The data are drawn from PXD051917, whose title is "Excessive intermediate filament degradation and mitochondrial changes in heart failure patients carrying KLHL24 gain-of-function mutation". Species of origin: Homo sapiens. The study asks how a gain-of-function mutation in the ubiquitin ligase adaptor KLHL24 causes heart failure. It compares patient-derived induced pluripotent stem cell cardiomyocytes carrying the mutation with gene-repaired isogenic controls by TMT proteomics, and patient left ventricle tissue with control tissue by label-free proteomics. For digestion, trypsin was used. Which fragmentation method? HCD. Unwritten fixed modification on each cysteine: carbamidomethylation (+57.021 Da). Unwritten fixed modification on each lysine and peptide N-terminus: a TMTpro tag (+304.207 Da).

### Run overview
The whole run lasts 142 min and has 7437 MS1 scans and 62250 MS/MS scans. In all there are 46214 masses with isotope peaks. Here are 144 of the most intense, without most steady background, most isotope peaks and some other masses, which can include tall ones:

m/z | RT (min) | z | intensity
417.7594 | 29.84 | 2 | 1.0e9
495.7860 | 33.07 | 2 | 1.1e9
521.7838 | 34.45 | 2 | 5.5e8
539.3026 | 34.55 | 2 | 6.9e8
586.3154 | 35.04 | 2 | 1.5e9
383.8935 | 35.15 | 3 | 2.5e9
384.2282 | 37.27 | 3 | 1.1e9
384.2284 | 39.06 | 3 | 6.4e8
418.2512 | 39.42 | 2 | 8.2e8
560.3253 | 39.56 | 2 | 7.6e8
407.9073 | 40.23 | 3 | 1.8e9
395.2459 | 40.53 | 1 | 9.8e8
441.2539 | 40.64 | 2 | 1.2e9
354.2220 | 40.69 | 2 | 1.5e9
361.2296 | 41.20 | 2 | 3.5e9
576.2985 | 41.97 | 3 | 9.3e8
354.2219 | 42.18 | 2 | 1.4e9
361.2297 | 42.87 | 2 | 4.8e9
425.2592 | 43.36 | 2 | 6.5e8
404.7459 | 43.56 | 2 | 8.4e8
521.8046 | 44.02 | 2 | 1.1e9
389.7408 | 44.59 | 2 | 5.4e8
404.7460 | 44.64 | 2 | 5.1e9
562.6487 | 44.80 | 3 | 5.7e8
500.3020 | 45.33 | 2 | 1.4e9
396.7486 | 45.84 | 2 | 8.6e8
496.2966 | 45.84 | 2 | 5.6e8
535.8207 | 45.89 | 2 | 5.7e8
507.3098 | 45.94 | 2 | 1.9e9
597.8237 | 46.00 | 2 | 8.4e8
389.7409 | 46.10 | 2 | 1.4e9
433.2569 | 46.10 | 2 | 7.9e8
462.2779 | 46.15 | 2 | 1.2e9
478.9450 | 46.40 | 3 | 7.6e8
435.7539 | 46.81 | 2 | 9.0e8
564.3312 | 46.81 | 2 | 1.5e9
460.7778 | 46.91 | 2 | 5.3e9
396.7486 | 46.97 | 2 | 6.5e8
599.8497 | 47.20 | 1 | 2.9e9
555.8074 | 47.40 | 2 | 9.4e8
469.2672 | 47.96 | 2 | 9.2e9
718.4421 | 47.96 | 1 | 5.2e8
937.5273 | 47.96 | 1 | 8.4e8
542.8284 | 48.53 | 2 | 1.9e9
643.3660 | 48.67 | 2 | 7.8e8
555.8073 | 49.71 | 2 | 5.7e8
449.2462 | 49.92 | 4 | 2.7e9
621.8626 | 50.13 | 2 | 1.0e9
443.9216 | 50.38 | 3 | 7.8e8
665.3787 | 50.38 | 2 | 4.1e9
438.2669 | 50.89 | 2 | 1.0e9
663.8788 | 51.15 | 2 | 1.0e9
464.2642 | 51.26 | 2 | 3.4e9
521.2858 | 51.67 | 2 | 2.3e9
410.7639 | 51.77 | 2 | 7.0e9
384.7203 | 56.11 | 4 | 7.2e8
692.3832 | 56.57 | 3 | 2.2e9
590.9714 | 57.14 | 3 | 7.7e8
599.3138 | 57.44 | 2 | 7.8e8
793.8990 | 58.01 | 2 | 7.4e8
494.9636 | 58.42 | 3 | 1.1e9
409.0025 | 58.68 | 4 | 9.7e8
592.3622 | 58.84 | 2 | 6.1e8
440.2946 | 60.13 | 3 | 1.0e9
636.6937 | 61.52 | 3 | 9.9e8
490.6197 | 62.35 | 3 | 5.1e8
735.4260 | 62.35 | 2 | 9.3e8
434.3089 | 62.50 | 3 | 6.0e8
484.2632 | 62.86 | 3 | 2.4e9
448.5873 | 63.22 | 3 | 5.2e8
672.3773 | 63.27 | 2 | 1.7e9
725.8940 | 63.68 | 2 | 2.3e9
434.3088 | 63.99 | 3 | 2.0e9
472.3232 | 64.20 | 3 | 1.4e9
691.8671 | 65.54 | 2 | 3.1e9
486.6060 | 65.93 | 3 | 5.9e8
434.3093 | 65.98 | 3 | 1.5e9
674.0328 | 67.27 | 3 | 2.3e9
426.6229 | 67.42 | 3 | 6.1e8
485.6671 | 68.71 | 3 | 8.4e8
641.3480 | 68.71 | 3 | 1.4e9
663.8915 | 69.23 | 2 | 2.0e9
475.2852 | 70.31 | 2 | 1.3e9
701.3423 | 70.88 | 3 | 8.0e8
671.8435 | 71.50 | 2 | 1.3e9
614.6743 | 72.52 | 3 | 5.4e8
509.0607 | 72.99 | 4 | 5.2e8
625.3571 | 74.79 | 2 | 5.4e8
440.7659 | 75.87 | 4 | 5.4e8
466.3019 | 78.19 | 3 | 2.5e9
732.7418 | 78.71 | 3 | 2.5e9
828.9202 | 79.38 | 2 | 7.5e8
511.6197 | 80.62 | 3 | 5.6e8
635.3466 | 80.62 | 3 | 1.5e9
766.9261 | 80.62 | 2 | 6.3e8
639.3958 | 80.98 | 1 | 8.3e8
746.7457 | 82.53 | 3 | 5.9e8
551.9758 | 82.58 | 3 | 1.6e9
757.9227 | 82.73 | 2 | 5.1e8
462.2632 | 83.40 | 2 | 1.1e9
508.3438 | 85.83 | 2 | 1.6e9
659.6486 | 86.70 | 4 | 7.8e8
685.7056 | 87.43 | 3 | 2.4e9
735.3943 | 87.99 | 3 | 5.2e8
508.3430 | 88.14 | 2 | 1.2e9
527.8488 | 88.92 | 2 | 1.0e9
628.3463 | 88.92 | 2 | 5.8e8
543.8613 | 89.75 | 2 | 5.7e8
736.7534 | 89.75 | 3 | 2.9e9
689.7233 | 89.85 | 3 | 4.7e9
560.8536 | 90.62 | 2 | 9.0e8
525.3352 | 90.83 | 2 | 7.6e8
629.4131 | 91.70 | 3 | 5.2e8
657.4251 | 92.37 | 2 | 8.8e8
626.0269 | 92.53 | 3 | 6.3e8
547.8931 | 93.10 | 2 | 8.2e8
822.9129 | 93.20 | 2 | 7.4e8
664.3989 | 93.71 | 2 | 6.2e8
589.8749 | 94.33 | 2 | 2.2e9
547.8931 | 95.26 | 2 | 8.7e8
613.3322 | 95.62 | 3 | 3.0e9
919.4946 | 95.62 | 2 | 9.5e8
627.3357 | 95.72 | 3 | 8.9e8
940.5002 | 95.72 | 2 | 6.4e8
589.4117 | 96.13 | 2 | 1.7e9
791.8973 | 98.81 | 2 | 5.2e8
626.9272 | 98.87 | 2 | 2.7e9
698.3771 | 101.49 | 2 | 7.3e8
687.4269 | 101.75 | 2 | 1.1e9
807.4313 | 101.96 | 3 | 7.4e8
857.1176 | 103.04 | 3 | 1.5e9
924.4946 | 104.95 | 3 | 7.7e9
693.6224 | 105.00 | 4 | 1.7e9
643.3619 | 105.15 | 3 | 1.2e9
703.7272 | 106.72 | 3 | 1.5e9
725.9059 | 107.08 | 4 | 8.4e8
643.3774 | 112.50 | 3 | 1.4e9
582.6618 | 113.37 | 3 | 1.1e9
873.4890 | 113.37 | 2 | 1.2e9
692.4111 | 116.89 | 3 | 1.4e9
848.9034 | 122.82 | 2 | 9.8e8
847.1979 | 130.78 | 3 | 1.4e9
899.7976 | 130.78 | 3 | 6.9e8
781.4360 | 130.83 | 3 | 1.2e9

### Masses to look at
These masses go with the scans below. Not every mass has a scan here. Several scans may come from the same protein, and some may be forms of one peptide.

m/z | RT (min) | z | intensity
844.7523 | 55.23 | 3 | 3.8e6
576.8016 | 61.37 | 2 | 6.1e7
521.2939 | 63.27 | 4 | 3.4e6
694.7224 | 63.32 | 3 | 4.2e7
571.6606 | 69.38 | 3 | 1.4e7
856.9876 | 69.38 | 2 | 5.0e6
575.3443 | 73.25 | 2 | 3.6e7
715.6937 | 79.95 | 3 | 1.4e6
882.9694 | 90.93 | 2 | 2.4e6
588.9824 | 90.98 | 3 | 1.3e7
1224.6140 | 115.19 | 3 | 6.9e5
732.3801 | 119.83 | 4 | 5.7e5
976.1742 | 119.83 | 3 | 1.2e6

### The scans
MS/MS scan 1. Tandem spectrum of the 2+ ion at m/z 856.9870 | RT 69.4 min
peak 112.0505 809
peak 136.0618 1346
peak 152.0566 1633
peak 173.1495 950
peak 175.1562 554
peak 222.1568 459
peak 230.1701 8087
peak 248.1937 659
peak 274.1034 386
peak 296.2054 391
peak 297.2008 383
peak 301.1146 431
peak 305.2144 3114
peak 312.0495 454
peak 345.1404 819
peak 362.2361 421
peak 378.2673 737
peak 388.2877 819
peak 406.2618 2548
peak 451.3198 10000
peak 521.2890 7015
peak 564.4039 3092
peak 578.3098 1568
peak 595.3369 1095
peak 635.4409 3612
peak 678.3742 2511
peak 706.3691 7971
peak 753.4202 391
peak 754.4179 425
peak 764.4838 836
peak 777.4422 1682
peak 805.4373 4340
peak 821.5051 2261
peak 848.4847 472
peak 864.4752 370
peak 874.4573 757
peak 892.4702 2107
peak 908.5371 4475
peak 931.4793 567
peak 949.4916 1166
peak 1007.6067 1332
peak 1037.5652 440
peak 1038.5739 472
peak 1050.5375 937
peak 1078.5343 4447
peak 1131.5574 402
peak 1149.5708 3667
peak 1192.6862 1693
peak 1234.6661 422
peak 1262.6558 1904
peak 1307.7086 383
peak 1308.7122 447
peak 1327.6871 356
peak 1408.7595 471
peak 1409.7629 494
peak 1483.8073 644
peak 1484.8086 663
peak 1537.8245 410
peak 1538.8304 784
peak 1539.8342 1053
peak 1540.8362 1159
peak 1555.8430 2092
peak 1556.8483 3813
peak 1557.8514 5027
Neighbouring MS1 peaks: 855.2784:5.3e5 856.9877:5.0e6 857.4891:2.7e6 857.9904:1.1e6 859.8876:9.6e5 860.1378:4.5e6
Likeliest peptide: TDGQVSGEAIK 99%
From: Versican core protein (VCAN, P13611)
Assigned peaks:
* 274.10 = internal SGE
* 301.11 = internal DGQ
* 305.21 = intact tag
* 345.14 = internal SGEA
* 378.27 = a1
* 406.26 = b1
* 451.32 = y1
* 521.29 = b2
* 564.40 = y2
* 578.31 = b3
* 635.44 = y3
* 678.37 = a4
* 706.37 = b4
* 764.48 = y4
* 777.44 = a5
* 805.44 = b5
* 821.51 = y5
* 864.48 = a6
* 874.46 = b6-H2O
* 892.47 = b6
* 908.54 = y6
* 931.48 = b7-H2O
* 949.49 = b7
* 1007.61 = y7
* 1050.54 = a8
* 1078.53 = b8
* 1131.56 = b9-H2O
* 1149.57 = b9
* 1192.69 = y9
* 1234.67 = a10
* 1262.66 = b10
* 1307.71 = y10
* 1308.71 = y10 M+1

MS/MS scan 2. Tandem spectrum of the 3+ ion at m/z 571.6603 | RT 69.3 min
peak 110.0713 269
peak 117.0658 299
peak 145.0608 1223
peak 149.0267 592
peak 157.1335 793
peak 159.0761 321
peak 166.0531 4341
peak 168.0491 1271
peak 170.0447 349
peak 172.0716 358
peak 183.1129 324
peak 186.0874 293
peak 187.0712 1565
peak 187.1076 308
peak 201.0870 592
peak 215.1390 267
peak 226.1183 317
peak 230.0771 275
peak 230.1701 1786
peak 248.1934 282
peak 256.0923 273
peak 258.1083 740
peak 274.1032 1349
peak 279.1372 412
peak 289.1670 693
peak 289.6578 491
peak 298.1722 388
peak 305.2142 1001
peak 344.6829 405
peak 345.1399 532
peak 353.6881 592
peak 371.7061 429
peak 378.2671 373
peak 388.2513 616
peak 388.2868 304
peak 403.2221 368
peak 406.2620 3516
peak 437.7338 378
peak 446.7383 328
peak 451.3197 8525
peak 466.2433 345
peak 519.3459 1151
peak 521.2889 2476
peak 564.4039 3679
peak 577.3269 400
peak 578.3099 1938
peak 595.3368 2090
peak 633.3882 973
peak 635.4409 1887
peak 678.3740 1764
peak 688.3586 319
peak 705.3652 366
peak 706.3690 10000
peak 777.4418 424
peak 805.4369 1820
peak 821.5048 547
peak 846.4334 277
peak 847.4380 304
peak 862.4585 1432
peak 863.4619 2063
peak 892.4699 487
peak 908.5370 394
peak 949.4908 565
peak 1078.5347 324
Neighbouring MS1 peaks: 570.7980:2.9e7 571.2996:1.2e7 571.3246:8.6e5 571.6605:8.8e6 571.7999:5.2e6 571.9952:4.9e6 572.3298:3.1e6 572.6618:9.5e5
Same neutral mass as scan 1, in a different charge state and at about the same time. Shared peaks include scan 1's b6, b7, b8, y1, y2, y3, y5 and y6.
Likeliest peptide: TDGQVSGEAIK 99%
From: Versican core protein (VCAN, P13611)
Assigned peaks:
* 117.07 = internal SG-CO
* 145.06 = internal SG
* 159.08 = internal GE-CO
* 186.09 = internal GQ
* 187.07 = internal GE
* 187.11 = internal VS
* 201.09 = internal EA
* 256.09 = internal SGE-H2O
* 258.11 = internal GEA
* 274.10 = internal SGE
* 305.21 = intact tag
* 345.14 = internal SGEA
* 378.27 = a1
* 406.26 = b1
* 451.32 = y1
* 521.29 = b2
* 564.40 = y2
* 578.31 = b3
* 635.44 = y3
* 678.37 = a4
* 688.36 = b4-H2O
* 706.37 = b4
* 777.44 = a5
* 805.44 = b5
* 821.50 = y5
* 892.47 = b6
* 908.54 = y6
* 949.49 = b7
* 1078.53 = b8

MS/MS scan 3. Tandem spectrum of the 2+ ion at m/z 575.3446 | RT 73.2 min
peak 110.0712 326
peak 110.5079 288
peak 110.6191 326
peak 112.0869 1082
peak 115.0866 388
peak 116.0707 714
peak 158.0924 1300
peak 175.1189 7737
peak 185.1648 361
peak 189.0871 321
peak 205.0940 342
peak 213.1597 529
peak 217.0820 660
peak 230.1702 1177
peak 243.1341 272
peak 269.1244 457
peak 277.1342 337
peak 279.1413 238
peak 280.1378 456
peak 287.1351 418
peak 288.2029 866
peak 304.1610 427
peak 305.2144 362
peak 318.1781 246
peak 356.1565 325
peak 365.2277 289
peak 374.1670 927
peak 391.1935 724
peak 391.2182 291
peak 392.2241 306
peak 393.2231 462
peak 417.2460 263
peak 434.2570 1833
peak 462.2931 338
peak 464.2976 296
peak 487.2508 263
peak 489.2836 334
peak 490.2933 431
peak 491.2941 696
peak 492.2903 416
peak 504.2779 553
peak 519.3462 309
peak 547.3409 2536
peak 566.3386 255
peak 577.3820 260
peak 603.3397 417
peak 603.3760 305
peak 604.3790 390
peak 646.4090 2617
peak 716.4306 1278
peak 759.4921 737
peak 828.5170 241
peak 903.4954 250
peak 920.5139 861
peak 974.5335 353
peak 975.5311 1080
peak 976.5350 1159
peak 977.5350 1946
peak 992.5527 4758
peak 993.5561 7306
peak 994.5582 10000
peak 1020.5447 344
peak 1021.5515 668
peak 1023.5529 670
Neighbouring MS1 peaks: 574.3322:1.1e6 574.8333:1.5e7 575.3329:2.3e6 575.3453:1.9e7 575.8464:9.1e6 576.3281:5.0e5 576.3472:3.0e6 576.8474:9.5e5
Likeliest peptide: EIVISER 99%
From: Versican core protein (VCAN, P13611)
Assigned peaks:
* 112.09 = immonium R-NH3
* 158.09 = y1-NH3
* 175.12 = y1
* 287.14 = y2-NH3
* 304.16 = y2
* 305.21 = intact tag
* 374.17 = y3-NH3
* 391.19 = y3
* 434.26 = b1
* 487.25 = y4-NH3
* 504.28 = y4
* 519.35 = a2
* 547.34 = b2
* 566.34 = parent-H2O^2
* 603.34 = y5
* 646.41 = b3
* 716.43 = y6
* 759.49 = b4
* 828.52 = b5-H2O

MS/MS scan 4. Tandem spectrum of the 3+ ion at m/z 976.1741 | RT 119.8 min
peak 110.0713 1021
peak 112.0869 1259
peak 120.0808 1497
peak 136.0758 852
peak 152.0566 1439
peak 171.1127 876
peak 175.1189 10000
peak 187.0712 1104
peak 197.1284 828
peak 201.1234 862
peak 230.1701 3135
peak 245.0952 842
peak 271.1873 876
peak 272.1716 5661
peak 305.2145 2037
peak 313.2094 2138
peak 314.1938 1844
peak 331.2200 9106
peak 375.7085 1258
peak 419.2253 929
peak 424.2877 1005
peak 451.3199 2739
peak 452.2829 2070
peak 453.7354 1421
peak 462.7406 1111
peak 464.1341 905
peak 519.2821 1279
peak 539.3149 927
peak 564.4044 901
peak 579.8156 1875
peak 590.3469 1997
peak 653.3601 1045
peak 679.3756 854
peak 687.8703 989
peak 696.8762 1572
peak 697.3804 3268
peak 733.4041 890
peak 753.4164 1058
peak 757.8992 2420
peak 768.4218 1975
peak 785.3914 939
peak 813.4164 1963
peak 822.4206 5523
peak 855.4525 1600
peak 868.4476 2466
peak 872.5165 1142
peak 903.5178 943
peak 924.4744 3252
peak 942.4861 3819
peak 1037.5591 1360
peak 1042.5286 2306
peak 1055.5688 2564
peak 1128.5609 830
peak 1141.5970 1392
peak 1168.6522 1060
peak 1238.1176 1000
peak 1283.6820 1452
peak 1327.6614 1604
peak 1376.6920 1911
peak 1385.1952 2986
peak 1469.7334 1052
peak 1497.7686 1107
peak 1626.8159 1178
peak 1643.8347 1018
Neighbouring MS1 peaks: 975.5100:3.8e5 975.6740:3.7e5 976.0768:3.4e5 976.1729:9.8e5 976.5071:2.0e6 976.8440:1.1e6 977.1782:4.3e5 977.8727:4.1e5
Likeliest peptide: FSGTASSIIDEGLGEVGTVNEIDRR 99%
From: Versican core protein (VCAN, P13611)
Assigned peaks:
* 112.09 = immonium R-NH3
* 120.08 = immonium F
* 171.11 = internal GL
* 175.12 = y1
* 187.07 = internal EG
* 201.12 = internal SI
* 305.21 = intact tag
* 313.21 = y2-H2O
* 314.19 = y2-NH3
* 331.22 = y2
* 424.29 = a1
* 452.28 = b1
* 539.31 = b2
* 579.82 = y10^2
* 679.38 = b4-H2O
* 697.38 = b4
* 757.90 = y14^2
* 768.42 = b5
* 785.39 = y6-NH3
* 813.42 = y15-H2O^2
* 822.42 = y15^2
* 855.45 = b6
* 924.47 = b7-H2O
* 942.49 = b7
* 1037.56 = b8-H2O
* 1042.53 = y9-NH3
* 1055.57 = b8
* 1141.60 = y10-NH3
* 1168.65 = b9
* 1238.12 = y24^2
* 1283.68 = b10
* 1327.66 = y12-NH3
* 1376.69 = b24^2
* 1469.73 = b12
* 1497.77 = y14-NH3
* 1626.82 = y15-NH3
* 1643.83 = y15

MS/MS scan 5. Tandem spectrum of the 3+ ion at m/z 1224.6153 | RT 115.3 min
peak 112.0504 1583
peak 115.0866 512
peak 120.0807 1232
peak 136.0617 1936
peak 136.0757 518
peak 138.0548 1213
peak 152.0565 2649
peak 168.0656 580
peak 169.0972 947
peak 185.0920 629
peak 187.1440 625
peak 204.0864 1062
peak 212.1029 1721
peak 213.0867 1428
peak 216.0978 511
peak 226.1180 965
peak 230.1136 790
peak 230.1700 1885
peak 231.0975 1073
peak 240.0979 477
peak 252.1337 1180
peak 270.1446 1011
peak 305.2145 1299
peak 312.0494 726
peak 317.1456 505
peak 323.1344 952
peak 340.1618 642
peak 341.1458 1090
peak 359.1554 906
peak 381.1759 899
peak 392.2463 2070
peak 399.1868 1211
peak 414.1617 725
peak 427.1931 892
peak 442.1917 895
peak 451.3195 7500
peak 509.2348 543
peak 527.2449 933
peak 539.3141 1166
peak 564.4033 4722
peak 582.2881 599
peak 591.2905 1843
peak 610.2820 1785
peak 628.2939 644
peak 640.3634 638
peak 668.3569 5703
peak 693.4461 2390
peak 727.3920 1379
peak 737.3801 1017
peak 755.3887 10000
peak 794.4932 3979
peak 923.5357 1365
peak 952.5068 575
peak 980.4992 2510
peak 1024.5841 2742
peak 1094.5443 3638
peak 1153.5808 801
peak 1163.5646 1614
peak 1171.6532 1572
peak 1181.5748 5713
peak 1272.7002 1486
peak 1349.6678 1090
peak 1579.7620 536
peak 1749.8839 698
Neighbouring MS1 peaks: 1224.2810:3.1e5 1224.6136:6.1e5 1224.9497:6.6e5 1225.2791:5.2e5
Likeliest peptide: SFESPQNSPATEQTIFDSQTFTETELK picked at isotope +1 99%
From: Versican core protein (VCAN, P13611)
Assigned peaks:
* 120.08 = immonium F
* 169.10 = internal PA
* 185.09 = internal SP
* 212.10 = internal QT-H2O
* 213.09 = internal TE-H2O
* 216.10 = internal SQ
* 226.12 = internal PQ
* 230.11 = internal QT
* 231.10 = internal TE
* 252.13 = internal PAT-H2O
* 270.14 = internal PAT
* 305.21 = intact tag
* 317.15 = internal SQT
* 340.16 = internal PQN
* 341.15 = internal TEQ-H2O
* 359.16 = internal TEQ
* 392.25 = b1
* 399.19 = internal PATE
* 427.19 = internal SPQN
* 442.19 = internal ESPQ
* 451.32 = y1
* 527.24 = internal PATEQ
* 539.31 = b2
* 564.40 = y2
* 628.29 = internal PATEQT
* 640.36 = a3
* 668.36 = b3
* 693.45 = y3
* 727.39 = a4
* 737.38 = b4-H2O
* 755.39 = b4
* 794.49 = y4
* 923.54 = y5
* 952.51 = a6
* 980.50 = b6
* 1024.58 = y6
* 1094.54 = b7
* 1153.58 = a8
* 1163.56 = b8-H2O
* 1171.65 = y7
* 1181.57 = b8
* 1272.70 = y8
* 1349.67 = b10
* 1579.76 = b12
* 1749.88 = y12

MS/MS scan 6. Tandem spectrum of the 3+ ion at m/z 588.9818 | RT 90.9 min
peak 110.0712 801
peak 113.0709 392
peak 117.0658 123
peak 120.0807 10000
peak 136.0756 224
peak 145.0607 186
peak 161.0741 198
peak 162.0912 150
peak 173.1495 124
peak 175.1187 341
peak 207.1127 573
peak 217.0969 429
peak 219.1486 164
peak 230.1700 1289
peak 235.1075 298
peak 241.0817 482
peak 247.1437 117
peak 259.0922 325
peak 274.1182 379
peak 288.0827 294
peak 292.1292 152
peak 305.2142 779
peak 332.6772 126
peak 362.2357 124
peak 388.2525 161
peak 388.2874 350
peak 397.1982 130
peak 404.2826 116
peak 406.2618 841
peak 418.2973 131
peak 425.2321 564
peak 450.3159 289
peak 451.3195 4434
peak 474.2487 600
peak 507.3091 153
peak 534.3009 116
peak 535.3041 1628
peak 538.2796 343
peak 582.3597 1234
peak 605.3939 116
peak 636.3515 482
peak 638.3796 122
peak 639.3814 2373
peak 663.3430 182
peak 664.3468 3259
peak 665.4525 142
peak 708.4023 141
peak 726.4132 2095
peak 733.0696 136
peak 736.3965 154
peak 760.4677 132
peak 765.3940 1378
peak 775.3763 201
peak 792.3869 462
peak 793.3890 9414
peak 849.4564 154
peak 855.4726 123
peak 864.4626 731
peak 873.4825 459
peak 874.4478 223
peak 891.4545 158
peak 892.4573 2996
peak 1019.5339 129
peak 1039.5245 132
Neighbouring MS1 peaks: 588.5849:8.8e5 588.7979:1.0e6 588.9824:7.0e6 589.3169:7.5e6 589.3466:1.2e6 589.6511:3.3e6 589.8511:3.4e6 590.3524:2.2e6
Likeliest peptide: TEEEVFSGMK 99%
From: Versican core protein (VCAN, P13611)
Assigned peaks:
* 117.07 = internal SG-CO
* 120.08 = immonium F
* 145.06 = internal SG
* 207.11 = internal FS-CO
* 217.10 = internal FS-H2O
* 219.15 = internal VF-CO
* 235.11 = internal FS
* 241.08 = internal EE-H2O
* 247.14 = internal VF
* 259.09 = internal EE
* 274.12 = internal FSG-H2O
* 292.13 = internal FSG
* 305.21 = intact tag
* 406.26 = b1
* 451.32 = y1
* 507.31 = a2
* 535.30 = b2
* 582.36 = y2
* 636.35 = a3
* 639.38 = y3
* 664.35 = b3
* 708.40 = y4-H2O
* 726.41 = y4
* 765.39 = a4
* 775.38 = b4-H2O
* 793.39 = b4
* 855.47 = y5-H2O
* 864.46 = a5
* 873.48 = y5
* 874.45 = b5-H2O
* 892.46 = b5
* 1039.52 = b6

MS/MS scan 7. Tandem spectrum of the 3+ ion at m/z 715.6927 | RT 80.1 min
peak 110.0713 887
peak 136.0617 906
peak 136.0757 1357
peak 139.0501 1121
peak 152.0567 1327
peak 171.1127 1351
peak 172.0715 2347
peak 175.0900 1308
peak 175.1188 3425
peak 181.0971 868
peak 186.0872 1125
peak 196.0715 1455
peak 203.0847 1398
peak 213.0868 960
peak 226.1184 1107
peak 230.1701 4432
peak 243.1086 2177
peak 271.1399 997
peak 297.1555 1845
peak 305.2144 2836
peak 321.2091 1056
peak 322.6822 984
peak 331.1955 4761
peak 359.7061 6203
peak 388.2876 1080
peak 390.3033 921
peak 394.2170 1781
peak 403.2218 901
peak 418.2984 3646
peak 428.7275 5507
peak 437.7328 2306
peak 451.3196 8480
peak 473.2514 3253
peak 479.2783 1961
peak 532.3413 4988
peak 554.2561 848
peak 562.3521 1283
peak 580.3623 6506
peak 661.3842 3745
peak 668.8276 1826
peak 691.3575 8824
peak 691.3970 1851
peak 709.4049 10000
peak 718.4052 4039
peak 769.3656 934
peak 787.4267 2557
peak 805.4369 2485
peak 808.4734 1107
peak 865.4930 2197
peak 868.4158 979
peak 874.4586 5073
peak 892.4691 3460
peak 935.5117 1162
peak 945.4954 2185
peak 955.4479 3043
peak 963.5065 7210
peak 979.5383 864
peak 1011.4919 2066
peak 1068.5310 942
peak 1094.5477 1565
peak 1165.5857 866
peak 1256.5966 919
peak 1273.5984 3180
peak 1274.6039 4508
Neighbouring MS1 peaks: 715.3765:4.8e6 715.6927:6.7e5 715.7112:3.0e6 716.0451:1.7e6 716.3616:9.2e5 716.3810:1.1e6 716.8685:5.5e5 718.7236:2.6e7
Likeliest peptide: SSPDPTSTLSNTVSYER 90%
From: Versican core protein (VCAN, P13611)
Assigned peaks:
* 136.08 = immonium Y
* 175.12 = y1
* 305.21 = intact tag
* 479.28 = b2
* 554.26 = y4
* 691.36 = b4
* 868.42 = y7
* 955.45 = y8
* 1068.53 = y9

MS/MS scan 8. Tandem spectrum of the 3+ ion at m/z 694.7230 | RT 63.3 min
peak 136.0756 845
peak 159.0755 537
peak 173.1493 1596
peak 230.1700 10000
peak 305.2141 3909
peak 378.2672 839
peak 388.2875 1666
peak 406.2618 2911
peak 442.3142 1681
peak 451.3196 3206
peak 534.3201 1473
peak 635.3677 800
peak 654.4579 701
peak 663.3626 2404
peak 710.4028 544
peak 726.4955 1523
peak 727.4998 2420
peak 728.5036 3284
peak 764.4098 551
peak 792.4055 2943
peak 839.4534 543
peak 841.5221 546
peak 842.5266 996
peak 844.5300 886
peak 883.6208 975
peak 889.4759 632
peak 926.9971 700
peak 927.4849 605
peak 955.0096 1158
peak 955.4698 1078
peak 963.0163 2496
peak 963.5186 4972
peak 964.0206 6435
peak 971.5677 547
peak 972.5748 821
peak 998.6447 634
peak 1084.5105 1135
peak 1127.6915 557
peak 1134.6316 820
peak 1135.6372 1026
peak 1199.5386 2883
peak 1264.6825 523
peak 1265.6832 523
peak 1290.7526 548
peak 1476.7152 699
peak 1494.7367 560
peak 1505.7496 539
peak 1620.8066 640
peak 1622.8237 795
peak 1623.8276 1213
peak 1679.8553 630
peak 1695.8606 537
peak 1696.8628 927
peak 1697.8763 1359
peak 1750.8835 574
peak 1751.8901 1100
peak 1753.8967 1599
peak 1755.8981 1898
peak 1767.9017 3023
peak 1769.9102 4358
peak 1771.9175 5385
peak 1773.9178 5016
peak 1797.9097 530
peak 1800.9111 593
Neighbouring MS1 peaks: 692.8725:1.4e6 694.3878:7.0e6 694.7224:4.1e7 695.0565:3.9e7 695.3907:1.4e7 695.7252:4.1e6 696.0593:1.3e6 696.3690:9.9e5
Likeliest peptide: TQEEYEDKK 99%
From: Versican core protein (VCAN, P13611)
Assigned peaks:
* 136.08 = immonium Y
* 305.21 = intact tag
* 378.27 = a1
* 406.26 = b1
* 442.31 = y2^2
* 451.32 = y1
* 534.32 = b2
* 635.37 = a3
* 663.36 = b3
* 710.40 = y6^2
* 764.41 = a4
* 792.41 = b4
* 883.62 = y2
* 955.47 = b5
* 998.64 = y3
* 1084.51 = b6
* 1127.69 = y4
* 1199.54 = b7
* 1290.75 = y5

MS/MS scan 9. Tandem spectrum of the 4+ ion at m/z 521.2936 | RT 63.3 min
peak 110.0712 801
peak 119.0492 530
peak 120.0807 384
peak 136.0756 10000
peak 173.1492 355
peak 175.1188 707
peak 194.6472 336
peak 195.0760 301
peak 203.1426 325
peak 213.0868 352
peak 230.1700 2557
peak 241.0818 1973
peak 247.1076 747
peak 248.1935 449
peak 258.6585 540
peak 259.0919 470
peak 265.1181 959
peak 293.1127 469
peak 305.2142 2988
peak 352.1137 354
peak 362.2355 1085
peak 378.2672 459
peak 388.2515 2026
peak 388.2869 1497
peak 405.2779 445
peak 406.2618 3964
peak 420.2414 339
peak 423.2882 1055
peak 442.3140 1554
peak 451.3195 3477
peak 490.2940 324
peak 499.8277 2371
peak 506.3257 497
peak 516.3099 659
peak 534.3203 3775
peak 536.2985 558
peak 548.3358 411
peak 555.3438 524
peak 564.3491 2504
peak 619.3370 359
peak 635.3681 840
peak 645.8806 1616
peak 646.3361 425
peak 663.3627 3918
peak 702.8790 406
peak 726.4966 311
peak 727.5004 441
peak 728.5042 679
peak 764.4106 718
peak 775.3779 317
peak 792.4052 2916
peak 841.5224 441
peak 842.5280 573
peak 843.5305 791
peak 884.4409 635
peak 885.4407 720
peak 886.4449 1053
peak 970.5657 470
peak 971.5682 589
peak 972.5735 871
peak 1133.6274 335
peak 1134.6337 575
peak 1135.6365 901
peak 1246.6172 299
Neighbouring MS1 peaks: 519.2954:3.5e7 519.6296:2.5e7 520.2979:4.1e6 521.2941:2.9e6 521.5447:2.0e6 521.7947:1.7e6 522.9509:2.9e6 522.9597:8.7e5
Same neutral mass as scan 8, at another charge and at about the same time. Recurring here: that scan's b1, b2, b3, b4, y1 and y2^2.
Likeliest peptide: TQEEYEDKK 99%
From: Versican core protein (VCAN, P13611)
Assigned peaks:
* 136.08 = immonium Y
* 241.08 = internal EE-H2O
* 259.09 = internal EE
* 265.12 = internal EY-CO
* 293.11 = internal EY
* 305.21 = intact tag
* 378.27 = a1
* 406.26 = b1
* 442.31 = y2^2
* 451.32 = y1
* 499.83 = y3^2
* 506.33 = a2
* 516.31 = b2-H2O
* 534.32 = b2
* 548.34 = internal DK
* 555.34 = y4-H2O^2
* 564.35 = y4^2
* 635.37 = a3
* 645.88 = y5^2
* 646.34 = b3-NH3
* 663.36 = b3
* 764.41 = a4
* 775.38 = b4-NH3
* 792.41 = b4

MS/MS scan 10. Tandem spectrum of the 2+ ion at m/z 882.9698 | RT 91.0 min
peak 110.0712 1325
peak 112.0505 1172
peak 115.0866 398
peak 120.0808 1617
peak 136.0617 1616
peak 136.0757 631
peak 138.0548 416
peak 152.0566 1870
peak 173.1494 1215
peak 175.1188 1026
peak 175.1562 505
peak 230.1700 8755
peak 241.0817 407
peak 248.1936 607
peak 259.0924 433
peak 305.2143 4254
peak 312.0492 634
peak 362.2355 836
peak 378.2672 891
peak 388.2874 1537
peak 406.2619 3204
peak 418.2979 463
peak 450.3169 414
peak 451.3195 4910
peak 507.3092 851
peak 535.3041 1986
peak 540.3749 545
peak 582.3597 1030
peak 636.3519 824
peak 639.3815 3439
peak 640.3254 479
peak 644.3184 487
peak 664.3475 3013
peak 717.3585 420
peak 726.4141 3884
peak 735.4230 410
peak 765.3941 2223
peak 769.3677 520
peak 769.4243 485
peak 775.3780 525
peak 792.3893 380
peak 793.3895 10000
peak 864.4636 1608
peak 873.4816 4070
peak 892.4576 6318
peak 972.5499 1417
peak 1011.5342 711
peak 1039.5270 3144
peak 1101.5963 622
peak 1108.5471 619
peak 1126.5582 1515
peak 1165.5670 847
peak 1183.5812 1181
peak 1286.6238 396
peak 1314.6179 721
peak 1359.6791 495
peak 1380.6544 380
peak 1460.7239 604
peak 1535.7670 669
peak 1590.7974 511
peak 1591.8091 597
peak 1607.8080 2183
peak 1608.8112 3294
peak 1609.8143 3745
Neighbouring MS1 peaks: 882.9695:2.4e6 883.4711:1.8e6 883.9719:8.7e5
Same neutral mass as scan 6, in a different charge state and at about the same time. Shared peaks include that scan's b4, b5, b6, y1, y2, y3, y4 and y5.
Likeliest peptide: TEEEVFSGMK 99%
From: Versican core protein (VCAN, P13611)
Assigned peaks:
* 120.08 = immonium F
* 241.08 = internal EE-H2O
* 259.09 = internal EE
* 305.21 = intact tag
* 378.27 = a1
* 406.26 = b1
* 451.32 = y1
* 507.31 = a2
* 535.30 = b2
* 582.36 = y2
* 636.35 = a3
* 639.38 = y3
* 664.35 = b3
* 726.41 = y4
* 765.39 = a4
* 775.38 = b4-H2O
* 793.39 = b4
* 864.46 = a5
* 873.48 = y5
* 892.46 = b5
* 972.55 = y6
* 1011.53 = a6
* 1039.53 = b6
* 1101.60 = y7
* 1108.55 = b7-H2O
* 1126.56 = b7
* 1165.57 = b8-H2O
* 1183.58 = b8
* 1286.62 = a9
* 1314.62 = b9
* 1359.68 = y9

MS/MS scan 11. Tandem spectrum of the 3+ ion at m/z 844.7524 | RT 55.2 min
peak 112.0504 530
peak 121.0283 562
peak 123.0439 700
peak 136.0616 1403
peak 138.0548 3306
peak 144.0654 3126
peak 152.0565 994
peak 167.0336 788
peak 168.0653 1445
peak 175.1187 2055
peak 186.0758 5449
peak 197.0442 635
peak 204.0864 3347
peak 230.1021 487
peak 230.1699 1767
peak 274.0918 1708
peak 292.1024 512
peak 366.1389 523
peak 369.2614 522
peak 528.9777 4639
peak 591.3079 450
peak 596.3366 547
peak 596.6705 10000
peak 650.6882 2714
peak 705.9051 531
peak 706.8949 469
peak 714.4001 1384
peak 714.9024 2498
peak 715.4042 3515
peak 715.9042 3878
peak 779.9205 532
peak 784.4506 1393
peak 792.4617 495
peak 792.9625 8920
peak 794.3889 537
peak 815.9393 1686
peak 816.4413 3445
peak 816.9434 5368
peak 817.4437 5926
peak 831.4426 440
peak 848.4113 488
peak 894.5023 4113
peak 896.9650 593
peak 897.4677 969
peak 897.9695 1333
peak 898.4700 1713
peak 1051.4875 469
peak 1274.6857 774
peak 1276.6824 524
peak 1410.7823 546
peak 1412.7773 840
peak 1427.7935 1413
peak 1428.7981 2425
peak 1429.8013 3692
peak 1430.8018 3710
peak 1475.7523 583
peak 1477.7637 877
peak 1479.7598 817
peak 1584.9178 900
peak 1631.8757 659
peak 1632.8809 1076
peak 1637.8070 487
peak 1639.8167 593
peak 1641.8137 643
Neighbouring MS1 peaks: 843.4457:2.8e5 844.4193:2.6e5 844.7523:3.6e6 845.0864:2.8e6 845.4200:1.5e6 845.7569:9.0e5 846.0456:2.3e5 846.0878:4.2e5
Likeliest peptide: none found

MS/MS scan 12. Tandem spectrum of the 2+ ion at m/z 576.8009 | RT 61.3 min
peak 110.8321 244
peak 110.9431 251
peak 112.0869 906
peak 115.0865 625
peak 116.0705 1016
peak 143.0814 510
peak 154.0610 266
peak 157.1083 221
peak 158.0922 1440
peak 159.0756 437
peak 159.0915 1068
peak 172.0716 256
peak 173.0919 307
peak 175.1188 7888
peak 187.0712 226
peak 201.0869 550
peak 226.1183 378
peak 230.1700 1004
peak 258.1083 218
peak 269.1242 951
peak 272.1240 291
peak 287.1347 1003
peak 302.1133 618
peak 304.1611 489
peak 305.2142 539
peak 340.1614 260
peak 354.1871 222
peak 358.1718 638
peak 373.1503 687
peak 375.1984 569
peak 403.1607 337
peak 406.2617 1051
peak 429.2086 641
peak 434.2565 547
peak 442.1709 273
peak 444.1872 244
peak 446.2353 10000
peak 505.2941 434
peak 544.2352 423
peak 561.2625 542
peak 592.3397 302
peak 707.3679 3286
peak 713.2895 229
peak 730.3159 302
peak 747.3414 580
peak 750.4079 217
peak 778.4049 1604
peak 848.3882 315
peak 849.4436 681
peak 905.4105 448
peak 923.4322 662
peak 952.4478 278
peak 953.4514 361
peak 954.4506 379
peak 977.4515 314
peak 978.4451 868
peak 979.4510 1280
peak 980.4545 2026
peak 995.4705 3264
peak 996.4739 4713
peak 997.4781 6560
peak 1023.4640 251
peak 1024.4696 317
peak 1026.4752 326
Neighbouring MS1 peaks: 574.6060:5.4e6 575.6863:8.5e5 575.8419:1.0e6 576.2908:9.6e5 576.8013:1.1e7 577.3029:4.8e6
Likeliest peptide: TWDAAER 99%
From: Versican core protein (VCAN, P13611)
Assigned peaks:
* 112.09 = immonium R-NH3
* 115.09 = internal AA-CO
* 143.08 = internal AA
* 157.11 = y1-H2O
* 158.09 = y1-NH3
* 159.08 = internal DA-CO
* 159.09 = immonium W
* 173.09 = internal AE-CO
* 175.12 = y1
* 187.07 = internal DA
* 201.09 = internal AE
* 258.11 = internal DAA
* 272.12 = internal AAE
* 287.13 = y2-NH3
* 302.11 = internal WD
* 304.16 = y2
* 305.21 = intact tag
* 358.17 = y3-NH3
* 373.15 = internal WDA
* 375.20 = y3
* 406.26 = b1
* 429.21 = y4-NH3
* 444.19 = internal WDAA
* 446.24 = y4
* 544.24 = y5-NH3
* 561.26 = y5
* 592.34 = b2
* 707.37 = b3
* 730.32 = y6-NH3
* 747.34 = y6
* 750.41 = a4
* 778.40 = b4
* 849.44 = b5

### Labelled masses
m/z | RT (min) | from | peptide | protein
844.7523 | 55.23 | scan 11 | not assigned | -
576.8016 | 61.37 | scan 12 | TWDAAER | VCAN
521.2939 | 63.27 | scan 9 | TQEEYEDKK | VCAN
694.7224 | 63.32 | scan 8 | TQEEYEDKK | VCAN
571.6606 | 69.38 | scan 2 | TDGQVSGEAIK | VCAN
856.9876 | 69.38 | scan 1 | TDGQVSGEAIK | VCAN
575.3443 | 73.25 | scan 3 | EIVISER | VCAN
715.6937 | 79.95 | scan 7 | SSPDPTSTLSNTVSYER | VCAN
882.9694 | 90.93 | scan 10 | TEEEVFSGMK | VCAN
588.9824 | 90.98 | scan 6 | TEEEVFSGMK | VCAN
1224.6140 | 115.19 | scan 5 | SFESPQNSPATEQTIFDSQTFTETELK picked at isotope +1 | VCAN
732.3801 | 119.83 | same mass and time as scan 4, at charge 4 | FSGTASSIIDEGLGEVGTVNEIDRR | VCAN
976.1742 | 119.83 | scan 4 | FSGTASSIIDEGLGEVGTVNEIDRR | VCAN

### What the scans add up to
- Scans 1, 2, 3, 4, 5, 6, 7, 8, 9, 10 and 12: 8 peptides of Versican core protein (VCAN, P13611). These scans cover residues 716-725, 1905-1911, 2033-2057, 2125-2151, 2498-2514, 2747-2755, 2936-2946 and 3189-3195 of its 3396 residues.